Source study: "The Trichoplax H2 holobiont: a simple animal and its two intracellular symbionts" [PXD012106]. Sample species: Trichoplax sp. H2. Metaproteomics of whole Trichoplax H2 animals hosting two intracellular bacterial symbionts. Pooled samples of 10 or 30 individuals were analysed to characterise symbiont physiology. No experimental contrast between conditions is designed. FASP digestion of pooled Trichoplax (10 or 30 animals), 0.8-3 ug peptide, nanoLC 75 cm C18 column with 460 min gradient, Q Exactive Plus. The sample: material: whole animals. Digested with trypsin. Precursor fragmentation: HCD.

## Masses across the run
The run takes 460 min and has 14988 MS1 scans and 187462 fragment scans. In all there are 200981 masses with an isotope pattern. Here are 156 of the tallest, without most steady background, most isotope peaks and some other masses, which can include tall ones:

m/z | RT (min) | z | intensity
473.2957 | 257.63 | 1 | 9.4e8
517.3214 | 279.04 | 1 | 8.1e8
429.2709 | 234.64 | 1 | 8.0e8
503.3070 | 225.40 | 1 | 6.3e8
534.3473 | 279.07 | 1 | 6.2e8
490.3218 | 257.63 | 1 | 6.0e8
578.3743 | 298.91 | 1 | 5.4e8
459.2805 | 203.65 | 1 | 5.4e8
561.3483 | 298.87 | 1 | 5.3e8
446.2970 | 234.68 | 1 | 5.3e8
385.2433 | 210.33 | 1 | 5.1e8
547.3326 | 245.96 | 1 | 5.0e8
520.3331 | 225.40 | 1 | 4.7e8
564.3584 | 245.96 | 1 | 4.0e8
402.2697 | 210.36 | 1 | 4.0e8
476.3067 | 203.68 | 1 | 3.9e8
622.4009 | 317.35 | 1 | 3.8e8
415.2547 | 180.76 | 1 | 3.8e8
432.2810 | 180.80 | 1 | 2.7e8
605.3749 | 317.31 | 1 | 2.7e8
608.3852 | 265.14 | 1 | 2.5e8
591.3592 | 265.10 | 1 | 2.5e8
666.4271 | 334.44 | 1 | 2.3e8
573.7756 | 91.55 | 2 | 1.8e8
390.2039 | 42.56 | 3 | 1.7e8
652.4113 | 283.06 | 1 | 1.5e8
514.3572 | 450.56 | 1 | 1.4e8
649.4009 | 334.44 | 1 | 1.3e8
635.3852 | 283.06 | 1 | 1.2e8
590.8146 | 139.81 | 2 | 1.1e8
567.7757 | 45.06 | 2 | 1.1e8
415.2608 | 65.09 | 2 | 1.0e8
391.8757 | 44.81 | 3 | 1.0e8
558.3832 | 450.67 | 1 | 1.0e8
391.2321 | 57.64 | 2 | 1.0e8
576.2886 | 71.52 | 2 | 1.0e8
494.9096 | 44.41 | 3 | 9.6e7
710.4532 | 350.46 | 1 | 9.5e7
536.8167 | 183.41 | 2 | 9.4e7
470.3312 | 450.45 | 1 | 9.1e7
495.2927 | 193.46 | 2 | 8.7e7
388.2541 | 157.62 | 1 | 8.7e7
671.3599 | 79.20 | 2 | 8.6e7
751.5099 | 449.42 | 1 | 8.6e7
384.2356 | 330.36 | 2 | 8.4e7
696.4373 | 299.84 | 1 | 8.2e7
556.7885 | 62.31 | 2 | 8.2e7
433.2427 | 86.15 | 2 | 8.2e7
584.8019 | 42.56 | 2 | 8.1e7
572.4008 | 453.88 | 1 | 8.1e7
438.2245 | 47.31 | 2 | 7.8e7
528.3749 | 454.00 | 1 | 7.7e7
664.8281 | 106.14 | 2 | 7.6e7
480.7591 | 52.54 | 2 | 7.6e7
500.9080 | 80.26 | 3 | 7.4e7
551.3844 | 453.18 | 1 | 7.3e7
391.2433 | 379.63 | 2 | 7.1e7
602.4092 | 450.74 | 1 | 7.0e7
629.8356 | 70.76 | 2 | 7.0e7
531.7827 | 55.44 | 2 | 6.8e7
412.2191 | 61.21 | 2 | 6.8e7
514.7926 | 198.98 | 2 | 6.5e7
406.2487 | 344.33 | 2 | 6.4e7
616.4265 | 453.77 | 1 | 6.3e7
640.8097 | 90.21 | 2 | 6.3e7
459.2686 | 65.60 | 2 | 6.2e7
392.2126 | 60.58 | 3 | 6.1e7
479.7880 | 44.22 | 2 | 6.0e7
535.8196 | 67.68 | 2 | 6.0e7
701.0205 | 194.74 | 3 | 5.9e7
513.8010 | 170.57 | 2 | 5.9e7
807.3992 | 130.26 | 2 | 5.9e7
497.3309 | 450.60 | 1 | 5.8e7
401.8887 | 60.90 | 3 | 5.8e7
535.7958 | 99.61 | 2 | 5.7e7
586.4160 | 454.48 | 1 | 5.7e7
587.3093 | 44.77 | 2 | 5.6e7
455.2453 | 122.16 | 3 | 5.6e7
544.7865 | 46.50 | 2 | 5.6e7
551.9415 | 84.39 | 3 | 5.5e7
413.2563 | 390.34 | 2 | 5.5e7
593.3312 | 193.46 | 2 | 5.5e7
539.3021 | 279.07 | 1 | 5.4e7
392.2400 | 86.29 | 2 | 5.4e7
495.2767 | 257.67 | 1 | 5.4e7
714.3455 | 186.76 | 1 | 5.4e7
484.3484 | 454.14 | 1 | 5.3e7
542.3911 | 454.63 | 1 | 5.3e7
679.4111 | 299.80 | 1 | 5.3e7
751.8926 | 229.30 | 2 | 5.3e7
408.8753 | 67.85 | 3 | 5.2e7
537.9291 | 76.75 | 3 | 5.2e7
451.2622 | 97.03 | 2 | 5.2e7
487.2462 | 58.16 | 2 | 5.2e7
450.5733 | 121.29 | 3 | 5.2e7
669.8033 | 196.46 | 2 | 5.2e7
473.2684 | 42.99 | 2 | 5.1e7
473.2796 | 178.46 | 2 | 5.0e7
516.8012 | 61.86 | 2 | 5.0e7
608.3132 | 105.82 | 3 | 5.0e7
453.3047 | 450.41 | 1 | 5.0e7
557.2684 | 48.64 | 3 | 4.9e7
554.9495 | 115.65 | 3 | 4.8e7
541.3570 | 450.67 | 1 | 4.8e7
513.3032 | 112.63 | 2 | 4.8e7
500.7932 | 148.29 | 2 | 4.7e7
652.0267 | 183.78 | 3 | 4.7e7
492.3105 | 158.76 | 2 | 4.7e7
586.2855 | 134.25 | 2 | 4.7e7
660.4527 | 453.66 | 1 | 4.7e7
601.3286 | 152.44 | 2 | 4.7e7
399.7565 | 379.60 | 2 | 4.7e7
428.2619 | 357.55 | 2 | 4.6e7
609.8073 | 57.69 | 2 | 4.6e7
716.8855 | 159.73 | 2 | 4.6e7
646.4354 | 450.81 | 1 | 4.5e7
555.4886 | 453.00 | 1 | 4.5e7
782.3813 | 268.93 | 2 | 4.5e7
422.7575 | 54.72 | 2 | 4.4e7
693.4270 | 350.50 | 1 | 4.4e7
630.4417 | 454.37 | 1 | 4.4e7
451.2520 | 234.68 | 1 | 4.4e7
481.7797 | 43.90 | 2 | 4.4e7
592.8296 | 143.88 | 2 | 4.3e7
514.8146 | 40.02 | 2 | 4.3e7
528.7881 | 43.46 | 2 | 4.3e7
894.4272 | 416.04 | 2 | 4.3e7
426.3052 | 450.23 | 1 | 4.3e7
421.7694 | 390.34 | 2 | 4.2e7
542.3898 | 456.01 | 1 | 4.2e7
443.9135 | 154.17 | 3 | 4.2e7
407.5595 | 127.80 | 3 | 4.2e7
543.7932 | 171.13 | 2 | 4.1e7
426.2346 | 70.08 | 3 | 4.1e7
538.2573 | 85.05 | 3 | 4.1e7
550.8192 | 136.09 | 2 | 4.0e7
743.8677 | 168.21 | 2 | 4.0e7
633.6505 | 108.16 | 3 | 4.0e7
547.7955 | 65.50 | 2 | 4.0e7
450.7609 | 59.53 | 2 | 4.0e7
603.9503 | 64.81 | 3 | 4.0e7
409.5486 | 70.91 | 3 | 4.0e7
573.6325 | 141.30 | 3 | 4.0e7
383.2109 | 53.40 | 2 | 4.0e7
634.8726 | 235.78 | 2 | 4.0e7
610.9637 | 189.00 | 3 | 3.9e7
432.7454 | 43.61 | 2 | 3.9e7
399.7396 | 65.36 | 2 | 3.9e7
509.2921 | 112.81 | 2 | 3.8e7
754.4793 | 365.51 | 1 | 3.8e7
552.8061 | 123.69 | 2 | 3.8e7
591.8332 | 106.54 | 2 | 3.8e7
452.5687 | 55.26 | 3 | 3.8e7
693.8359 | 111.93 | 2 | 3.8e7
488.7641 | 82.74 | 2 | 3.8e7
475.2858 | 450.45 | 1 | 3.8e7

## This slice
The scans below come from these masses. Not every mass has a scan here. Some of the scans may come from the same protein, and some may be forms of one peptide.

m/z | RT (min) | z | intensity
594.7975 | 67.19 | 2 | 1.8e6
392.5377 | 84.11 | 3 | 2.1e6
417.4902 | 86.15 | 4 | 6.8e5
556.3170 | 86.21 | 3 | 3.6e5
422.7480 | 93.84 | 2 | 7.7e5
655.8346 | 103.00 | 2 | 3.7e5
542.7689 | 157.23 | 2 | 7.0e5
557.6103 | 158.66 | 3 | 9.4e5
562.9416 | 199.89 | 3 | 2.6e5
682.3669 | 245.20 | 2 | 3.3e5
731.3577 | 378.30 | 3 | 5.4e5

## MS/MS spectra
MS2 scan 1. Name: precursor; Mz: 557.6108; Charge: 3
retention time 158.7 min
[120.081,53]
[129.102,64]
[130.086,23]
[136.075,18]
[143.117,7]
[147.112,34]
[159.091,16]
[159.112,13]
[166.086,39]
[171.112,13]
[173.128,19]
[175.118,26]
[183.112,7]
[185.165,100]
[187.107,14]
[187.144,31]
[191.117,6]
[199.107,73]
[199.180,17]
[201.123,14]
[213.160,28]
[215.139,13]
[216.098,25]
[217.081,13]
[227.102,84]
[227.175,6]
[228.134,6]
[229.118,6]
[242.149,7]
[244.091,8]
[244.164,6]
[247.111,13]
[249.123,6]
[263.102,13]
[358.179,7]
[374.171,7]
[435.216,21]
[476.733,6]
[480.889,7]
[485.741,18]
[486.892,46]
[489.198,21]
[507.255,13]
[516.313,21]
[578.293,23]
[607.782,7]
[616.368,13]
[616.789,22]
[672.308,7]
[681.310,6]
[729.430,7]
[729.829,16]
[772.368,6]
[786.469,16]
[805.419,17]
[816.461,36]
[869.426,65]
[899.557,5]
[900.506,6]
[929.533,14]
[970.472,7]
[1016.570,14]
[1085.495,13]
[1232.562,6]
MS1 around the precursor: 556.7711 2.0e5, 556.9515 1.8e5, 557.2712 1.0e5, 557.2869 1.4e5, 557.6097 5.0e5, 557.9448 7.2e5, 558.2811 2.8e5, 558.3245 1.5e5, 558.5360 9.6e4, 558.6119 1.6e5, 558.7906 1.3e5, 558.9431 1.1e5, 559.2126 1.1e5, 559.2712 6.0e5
ID: VIPEFDTPGHASSWK, near certain, 99%
Interpreted peaks: y1 147.112, y4 507.255, y5 578.293, y6^2 358.179, y7 772.368, y8 869.426, y8^2 435.216, y9 970.472, y9^2 485.741, y10 1085.495, y11 1232.562, y11^2 616.789, y12^2 681.310, y13^2 729.829, y13^3 486.892, b2 213.160, y1-H2O 129.102, y1-NH3 130.086, y9-H2O^2 476.733, y11-H2O^2 607.782, y12-H2O^2 672.308, a2 185.165, PEF internal 374.171, PEFD internal 489.198, immonium F 120.081, immonium W 159.091

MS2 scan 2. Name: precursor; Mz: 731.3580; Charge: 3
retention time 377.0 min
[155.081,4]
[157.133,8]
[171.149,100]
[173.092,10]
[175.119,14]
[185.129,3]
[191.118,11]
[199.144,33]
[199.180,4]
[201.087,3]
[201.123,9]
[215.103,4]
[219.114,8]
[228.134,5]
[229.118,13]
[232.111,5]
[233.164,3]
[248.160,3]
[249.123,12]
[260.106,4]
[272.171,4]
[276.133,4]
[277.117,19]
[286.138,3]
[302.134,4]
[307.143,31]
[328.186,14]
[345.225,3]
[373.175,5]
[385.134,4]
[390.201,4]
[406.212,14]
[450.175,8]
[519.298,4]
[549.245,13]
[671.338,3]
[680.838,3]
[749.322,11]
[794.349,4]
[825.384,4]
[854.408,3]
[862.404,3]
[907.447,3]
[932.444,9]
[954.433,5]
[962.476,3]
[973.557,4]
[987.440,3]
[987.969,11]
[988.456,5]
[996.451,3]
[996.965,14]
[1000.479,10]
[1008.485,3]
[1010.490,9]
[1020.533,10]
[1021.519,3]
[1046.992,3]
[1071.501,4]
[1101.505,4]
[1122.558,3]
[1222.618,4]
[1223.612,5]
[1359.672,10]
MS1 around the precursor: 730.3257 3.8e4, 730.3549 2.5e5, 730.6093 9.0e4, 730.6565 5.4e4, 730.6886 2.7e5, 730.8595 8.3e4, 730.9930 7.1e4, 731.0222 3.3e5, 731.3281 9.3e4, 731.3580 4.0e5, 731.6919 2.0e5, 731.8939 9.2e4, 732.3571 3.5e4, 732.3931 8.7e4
ID: not identified

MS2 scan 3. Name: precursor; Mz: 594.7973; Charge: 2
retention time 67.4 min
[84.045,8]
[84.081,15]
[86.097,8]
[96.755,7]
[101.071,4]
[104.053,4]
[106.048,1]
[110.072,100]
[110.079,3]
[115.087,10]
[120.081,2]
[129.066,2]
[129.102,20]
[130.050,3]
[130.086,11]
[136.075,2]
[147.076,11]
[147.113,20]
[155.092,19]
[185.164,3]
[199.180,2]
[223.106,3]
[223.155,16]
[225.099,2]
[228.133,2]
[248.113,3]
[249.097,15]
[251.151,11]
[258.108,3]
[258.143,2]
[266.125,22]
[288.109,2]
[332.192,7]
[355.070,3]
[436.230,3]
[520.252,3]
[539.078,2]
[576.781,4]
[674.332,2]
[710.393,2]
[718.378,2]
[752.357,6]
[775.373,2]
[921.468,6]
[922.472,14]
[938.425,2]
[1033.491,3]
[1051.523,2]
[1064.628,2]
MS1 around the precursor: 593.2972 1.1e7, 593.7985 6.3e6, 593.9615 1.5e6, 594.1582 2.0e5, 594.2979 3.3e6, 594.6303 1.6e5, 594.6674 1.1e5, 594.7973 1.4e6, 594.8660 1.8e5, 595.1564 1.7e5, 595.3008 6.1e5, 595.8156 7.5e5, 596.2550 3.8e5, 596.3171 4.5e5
ID: HIYTPEDVSK, likely, 70%
Interpreted peaks: y1 147.113, y6 674.332, y7 775.373, y8 938.425, y9 1051.523, b2 251.151, y1-H2O 129.102, y1-NH3 130.086, a2 223.155, immonium E-H2O 84.045, immonium K-NH3 84.081, immonium L/I 86.097, immonium H 110.072, immonium Y 136.075

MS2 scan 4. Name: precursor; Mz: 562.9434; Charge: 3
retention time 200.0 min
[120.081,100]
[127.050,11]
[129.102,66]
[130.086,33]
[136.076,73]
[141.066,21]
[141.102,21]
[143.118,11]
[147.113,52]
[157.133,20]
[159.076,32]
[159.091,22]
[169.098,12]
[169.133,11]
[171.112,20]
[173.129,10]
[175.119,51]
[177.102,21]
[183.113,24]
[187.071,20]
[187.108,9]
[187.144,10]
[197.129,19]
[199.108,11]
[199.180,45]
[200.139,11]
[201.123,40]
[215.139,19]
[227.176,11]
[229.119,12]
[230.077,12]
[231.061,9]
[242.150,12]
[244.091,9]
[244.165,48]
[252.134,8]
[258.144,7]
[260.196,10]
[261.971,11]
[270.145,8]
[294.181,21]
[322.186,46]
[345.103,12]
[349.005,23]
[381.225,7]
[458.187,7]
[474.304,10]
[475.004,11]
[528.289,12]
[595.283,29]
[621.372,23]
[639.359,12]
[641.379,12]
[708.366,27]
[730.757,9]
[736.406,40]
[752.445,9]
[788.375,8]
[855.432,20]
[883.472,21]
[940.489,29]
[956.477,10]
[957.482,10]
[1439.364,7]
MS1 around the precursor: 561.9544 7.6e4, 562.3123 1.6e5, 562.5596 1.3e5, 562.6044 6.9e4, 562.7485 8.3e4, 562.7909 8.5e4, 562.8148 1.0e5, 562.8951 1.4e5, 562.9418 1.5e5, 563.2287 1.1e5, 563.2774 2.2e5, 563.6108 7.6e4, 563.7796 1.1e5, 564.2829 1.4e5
ID: IDDNITENMIFHPK, near certain, 99%
Interpreted peaks: y1 147.113, y2 244.165, y3 381.225, y4 528.289, y5 641.379, b2 229.119, b4 458.187, y1-H2O 129.102, y1-NH3 130.086, a2 201.123, DDN internal 345.103, immonium F 120.081

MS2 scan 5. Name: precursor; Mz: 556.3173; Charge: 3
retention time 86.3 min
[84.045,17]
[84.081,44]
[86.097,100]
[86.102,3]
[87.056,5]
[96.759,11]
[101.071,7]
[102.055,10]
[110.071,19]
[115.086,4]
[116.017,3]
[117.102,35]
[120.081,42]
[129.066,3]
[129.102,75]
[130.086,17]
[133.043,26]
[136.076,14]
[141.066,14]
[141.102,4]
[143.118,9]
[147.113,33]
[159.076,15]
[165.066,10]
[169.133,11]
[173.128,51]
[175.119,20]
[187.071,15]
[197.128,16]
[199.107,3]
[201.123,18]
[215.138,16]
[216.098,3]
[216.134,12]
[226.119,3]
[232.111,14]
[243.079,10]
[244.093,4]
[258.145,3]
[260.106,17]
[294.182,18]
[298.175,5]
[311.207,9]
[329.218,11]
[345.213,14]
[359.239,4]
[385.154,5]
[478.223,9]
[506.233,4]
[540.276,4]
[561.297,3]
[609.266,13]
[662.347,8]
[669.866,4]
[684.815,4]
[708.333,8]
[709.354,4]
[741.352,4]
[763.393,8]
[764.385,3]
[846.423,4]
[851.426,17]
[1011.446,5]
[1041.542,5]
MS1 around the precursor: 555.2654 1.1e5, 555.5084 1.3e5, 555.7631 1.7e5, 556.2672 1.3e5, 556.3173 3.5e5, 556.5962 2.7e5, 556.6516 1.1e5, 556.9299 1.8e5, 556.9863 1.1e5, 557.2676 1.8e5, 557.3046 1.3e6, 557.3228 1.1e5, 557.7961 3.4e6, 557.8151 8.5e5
ID: SKLPVTPNDEKIPTK, very likely, 90%
Interpreted peaks: y1 147.113, y3 345.213, y12^2 669.866, b2 216.134, b3 329.218, y1-H2O 129.102, y1-NH3 130.086, b2-NH3 199.107, b3-H2O 311.207, PVT internal 298.175, immonium E-H2O 84.045, immonium K-NH3 84.081, immonium L/I 86.097, immonium N 87.056, immonium E 102.055

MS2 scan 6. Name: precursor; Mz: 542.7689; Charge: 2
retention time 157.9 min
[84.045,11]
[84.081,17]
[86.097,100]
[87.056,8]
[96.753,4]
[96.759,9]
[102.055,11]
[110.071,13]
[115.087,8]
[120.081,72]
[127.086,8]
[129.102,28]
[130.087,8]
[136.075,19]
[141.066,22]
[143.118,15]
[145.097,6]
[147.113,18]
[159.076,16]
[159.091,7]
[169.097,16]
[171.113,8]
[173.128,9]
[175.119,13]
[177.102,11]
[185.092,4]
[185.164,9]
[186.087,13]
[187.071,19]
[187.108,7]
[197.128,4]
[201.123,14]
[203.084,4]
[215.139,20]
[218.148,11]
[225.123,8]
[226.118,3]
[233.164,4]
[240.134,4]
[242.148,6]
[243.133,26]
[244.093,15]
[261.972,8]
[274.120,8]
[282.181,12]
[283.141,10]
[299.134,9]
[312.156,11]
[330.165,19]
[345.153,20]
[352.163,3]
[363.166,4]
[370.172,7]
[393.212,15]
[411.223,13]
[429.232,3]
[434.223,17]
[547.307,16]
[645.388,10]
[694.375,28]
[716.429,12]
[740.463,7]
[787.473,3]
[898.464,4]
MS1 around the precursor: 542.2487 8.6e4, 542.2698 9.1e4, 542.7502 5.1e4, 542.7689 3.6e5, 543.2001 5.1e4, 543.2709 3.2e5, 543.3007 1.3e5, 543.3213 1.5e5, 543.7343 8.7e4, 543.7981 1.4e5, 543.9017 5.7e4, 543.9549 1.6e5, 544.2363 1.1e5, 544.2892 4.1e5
ID: ADGFFISEAK, near certain, 99%
Interpreted peaks: y1 147.113, y2 218.148, y4 434.223, y5 547.307, y6 694.375, y8 898.464, b2 187.071, b3 244.093, y1-H2O 129.102, y1-NH3 130.087, y2-NH3 201.123, y3-NH3 330.165, a2 159.076, GFF internal 352.163, immonium E-H2O 84.045, immonium K-NH3 84.081, immonium L/I 86.097, immonium E 102.055, immonium F 120.081

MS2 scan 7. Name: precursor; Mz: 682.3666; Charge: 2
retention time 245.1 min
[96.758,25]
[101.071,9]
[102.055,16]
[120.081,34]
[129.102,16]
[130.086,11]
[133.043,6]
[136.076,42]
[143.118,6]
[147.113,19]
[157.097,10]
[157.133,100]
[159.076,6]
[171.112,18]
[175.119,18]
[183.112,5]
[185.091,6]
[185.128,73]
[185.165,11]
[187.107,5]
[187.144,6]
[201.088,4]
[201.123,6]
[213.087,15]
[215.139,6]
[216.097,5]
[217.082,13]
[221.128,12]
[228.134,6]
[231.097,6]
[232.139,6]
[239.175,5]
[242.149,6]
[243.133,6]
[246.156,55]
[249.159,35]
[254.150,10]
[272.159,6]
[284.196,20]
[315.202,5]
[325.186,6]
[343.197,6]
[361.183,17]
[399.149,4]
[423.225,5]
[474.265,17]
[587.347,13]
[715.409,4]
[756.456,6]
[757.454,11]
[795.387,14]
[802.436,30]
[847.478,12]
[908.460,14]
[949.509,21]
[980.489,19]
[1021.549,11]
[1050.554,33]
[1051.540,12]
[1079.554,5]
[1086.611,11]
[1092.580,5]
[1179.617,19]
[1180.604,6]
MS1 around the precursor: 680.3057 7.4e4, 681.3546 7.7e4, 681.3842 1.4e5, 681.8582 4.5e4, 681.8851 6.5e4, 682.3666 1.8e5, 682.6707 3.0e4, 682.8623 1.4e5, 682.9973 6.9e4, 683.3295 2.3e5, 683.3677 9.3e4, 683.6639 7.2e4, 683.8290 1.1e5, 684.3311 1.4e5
ID: ALETFSQLIDAR, near certain, 99%
Interpreted peaks: y1 175.119, y2 246.156, y3 361.183, y4 474.265, y5 587.347, y6 715.409, y7 802.436, y8 949.509, y9 1050.554, b2 185.128, a2 157.133, ET-H2O internal 213.087, LE-CO internal 215.139, SQ internal 216.097, ET internal 231.097, QL internal 242.149, LE internal 243.133, immonium Q 101.071, immonium E 102.055, immonium F 120.081

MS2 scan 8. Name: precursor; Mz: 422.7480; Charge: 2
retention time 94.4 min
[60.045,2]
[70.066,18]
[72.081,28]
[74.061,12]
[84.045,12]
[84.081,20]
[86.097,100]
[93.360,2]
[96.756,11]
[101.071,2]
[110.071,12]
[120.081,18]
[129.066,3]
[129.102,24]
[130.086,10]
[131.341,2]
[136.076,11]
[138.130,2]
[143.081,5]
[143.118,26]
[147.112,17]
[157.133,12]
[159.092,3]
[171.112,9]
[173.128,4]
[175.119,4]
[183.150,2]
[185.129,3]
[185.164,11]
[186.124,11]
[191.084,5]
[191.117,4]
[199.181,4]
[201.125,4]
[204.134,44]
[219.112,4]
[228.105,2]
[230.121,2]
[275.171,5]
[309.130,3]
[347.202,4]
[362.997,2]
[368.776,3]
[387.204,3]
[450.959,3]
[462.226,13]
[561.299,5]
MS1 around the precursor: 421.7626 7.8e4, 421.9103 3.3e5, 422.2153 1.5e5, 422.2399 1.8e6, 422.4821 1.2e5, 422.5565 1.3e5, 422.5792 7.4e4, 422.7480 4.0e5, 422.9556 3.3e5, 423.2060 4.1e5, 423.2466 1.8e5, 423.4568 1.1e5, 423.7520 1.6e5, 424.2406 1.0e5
ID: GILVDTAR, very likely, 95%
Interpreted peaks: y1 175.119, y3 347.202, y4 462.226, y5 561.299, b2 171.112, a2 143.118, immonium V 72.081, immonium T 74.061, immonium L/I 86.097

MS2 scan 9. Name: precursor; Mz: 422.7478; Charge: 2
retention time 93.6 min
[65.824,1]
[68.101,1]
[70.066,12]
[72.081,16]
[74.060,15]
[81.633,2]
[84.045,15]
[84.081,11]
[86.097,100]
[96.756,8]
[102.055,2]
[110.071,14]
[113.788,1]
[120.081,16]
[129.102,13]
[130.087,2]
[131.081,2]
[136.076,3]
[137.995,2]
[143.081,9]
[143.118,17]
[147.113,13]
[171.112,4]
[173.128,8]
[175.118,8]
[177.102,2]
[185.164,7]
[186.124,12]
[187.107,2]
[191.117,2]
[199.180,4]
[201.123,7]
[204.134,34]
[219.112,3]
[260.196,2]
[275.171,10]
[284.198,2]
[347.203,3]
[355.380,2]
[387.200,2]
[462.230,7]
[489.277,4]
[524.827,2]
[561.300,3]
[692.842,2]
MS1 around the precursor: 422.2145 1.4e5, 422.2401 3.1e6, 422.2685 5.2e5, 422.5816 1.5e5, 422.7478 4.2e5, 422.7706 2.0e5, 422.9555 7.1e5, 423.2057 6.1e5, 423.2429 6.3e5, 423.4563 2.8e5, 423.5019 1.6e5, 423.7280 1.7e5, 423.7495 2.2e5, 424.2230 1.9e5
The same precursor as scan 8. Recurring here: that scan's b2, y1, y3, y4 and y5.
ID: GILVDTAR, very likely, 95%
Interpreted peaks: y1 175.118, y3 347.203, y4 462.230, y5 561.300, b2 171.112, b3 284.198, a2 143.118, immonium V 72.081, immonium T 74.060, immonium L/I 86.097

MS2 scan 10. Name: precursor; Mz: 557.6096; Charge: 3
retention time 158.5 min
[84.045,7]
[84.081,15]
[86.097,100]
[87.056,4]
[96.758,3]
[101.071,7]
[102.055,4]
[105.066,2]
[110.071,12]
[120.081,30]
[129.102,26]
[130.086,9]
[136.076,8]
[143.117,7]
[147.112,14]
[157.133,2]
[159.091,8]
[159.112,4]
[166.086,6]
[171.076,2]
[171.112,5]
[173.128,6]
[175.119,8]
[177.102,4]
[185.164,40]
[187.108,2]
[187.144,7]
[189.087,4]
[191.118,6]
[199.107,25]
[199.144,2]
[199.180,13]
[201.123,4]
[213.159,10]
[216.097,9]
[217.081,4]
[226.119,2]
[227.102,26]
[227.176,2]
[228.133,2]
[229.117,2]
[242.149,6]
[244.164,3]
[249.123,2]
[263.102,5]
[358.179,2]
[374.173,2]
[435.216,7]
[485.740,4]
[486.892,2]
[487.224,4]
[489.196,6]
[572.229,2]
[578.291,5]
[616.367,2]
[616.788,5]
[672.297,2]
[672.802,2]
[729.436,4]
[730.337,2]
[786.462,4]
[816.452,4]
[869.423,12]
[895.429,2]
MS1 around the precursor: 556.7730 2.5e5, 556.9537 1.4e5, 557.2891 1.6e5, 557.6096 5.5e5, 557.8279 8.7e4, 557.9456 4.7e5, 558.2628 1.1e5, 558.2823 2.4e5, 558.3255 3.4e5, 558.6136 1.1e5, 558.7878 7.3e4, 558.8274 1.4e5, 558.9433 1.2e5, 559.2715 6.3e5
The same precursor as scan 1 and at about the same time. Shared peaks include that scan's y1, y5, y6^2, y8, y8^2, y9^2, y11^2 and y13^3.
ID: VIPEFDTPGHASSWK, near certain, 99%
Interpreted peaks: y1 147.112, y5 578.291, y6^2 358.179, y8 869.423, y8^2 435.216, y9^2 485.740, y11^2 616.788, y13^3 486.892, b2 213.159, y1-H2O 129.102, y1-NH3 130.086, y12-H2O^2 672.297, a2 185.164, TP-CO internal 171.112, DT-CO internal 189.087, TP internal 199.107, DT internal 217.081, PE internal 227.102, FD internal 263.102, PEF internal 374.173, PEFD internal 489.196, immonium E-H2O 84.045, immonium K-NH3 84.081, immonium L/I 86.097, immonium E 102.055, immonium H 110.071, immonium F 120.081, immonium W 159.091, y12-H2O^2 isotope 672.802

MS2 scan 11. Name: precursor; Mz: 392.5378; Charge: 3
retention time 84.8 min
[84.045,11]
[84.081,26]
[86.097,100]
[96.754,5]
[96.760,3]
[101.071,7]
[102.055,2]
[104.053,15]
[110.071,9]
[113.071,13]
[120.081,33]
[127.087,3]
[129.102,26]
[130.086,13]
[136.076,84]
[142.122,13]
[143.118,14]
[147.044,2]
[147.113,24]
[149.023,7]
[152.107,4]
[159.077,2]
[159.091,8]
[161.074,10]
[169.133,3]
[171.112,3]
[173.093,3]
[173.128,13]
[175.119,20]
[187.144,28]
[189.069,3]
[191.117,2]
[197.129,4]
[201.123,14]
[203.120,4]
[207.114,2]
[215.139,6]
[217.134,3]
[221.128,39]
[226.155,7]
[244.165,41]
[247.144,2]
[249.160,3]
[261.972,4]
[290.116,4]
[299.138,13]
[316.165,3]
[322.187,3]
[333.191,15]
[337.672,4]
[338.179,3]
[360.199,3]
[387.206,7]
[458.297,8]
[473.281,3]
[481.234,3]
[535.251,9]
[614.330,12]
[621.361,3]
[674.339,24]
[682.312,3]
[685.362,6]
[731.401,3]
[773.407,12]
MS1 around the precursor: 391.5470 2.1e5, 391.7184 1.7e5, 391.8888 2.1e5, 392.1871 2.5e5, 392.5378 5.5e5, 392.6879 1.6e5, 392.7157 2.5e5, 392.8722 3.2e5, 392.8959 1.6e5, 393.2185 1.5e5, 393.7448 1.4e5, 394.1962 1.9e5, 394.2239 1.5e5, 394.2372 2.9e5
ID: unidentified

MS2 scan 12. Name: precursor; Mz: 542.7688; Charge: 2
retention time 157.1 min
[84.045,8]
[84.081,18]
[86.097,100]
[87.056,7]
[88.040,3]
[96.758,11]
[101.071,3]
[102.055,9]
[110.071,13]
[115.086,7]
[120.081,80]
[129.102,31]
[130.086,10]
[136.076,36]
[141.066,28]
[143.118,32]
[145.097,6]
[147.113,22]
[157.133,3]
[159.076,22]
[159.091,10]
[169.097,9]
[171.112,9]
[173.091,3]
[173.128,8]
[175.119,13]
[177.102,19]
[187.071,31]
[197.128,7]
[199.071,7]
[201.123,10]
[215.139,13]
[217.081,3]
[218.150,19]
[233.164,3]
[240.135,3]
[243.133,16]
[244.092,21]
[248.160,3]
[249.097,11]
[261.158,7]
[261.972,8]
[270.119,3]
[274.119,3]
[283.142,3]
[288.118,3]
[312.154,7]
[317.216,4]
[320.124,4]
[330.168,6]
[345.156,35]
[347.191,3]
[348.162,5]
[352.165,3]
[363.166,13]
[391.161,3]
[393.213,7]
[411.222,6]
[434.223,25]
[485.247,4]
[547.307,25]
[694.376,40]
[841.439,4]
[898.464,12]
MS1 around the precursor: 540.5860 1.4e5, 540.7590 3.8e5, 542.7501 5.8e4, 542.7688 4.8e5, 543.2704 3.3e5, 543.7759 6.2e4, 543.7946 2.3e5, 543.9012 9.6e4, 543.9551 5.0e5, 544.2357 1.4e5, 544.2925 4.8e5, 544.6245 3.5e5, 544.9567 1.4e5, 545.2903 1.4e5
Same precursor as scan 6. Shared peaks include scan 6's b2, b3, y1, y2, y4, y5, y6 and y8.
ID: ADGFFISEAK, near certain, 99%
Interpreted peaks: y1 147.113, y2 218.150, y3 347.191, y4 434.223, y5 547.307, y6 694.376, y7 841.439, y8 898.464, b2 187.071, b3 244.092, b4 391.161, y1-H2O 129.102, y1-NH3 130.086, y2-NH3 201.123, y3-NH3 330.168, a2 159.076, a4 363.166, SE-H2O internal 199.071, SE internal 217.081, FI-CO internal 233.164, FI internal 261.158, SEA internal 288.118, DGF internal 320.124, GFF internal 352.165, immonium E-H2O 84.045, immonium K-NH3 84.081, immonium L/I 86.097, immonium D 88.040, immonium E 102.055, immonium F 120.081

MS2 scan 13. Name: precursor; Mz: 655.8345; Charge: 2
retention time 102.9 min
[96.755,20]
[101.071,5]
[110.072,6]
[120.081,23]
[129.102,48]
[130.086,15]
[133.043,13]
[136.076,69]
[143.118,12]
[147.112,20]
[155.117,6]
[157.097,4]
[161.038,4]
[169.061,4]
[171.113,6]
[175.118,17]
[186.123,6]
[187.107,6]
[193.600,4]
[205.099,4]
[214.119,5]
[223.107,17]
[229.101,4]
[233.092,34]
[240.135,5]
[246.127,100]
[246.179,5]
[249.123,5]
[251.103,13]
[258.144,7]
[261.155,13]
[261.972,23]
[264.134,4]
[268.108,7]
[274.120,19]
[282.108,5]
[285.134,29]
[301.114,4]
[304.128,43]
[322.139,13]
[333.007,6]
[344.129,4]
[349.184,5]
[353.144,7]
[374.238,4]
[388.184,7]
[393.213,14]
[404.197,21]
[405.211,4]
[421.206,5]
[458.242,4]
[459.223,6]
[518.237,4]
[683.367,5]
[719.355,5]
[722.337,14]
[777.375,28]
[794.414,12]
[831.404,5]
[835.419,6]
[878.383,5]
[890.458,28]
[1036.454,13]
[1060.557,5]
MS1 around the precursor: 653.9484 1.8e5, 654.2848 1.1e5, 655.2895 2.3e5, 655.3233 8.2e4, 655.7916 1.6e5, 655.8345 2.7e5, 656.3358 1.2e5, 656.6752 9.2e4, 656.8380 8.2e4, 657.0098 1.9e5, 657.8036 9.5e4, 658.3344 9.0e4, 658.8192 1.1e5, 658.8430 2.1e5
ID: YSAVISDSNINK, near certain, 99%
Interpreted peaks: y1 147.112, y2 261.155, y3 374.238, y7 777.375, y8 890.458, y10 1060.557, b2 251.103, b3 322.139, b4 421.206, y1-H2O 129.102, y1-NH3 130.086, b2-H2O 233.092, b3-H2O 304.128, a2 223.107, a4 393.213, SAV-H2O internal 240.135, SAV internal 258.144, immonium Y 136.076

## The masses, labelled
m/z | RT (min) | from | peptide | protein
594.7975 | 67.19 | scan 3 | HIYTPEDVSK (uncertain) | Beta-hexosaminidase (B3S8Y0), if the peptide is right
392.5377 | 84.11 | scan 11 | unlabelled | -
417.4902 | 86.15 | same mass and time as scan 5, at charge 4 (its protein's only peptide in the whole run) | SKLPVTPNDEKIPTK | Endoplasmic reticulum lectin 1 (B3RKW7) (rests on one peptide)
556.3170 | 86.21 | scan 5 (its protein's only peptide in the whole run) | SKLPVTPNDEKIPTK | Endoplasmic reticulum lectin 1 (B3RKW7) (rests on one peptide)
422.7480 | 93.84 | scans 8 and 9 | GILVDTAR | Beta-hexosaminidase (B3S8Y0)
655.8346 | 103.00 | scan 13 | YSAVISDSNINK | LsmAD domain-containing protein (B3RJZ6)
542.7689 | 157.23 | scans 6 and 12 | ADGFFISEAK | Beta-hexosaminidase (B3S8Y0)
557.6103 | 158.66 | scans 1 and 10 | VIPEFDTPGHASSWK | Beta-hexosaminidase (B3S8Y0)
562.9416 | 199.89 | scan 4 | IDDNITENMIFHPK | LsmAD domain-containing protein (B3RJZ6)
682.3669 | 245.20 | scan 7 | ALETFSQLIDAR | Beta-hexosaminidase (B3S8Y0)
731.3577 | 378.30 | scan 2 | unlabelled | -

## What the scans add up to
- Scans 1, 6, 7, 8, 9, 10 and 12: 4 peptides of Beta-hexosaminidase (TRIADDRAFT_36582, B3S8Y0, Trichoplax adhaerens). These scans cover residues 115-136, 147-154 and 228-242 of its 513 residues. Scan 3 may belong here too.
- Scans 4 and 13: 2 peptides of LsmAD domain-containing protein (TRIADDRAFT_51569, B3RJZ6, Trichoplax adhaerens). These scans cover residues 119-132 and 269-280 of its 648 residues.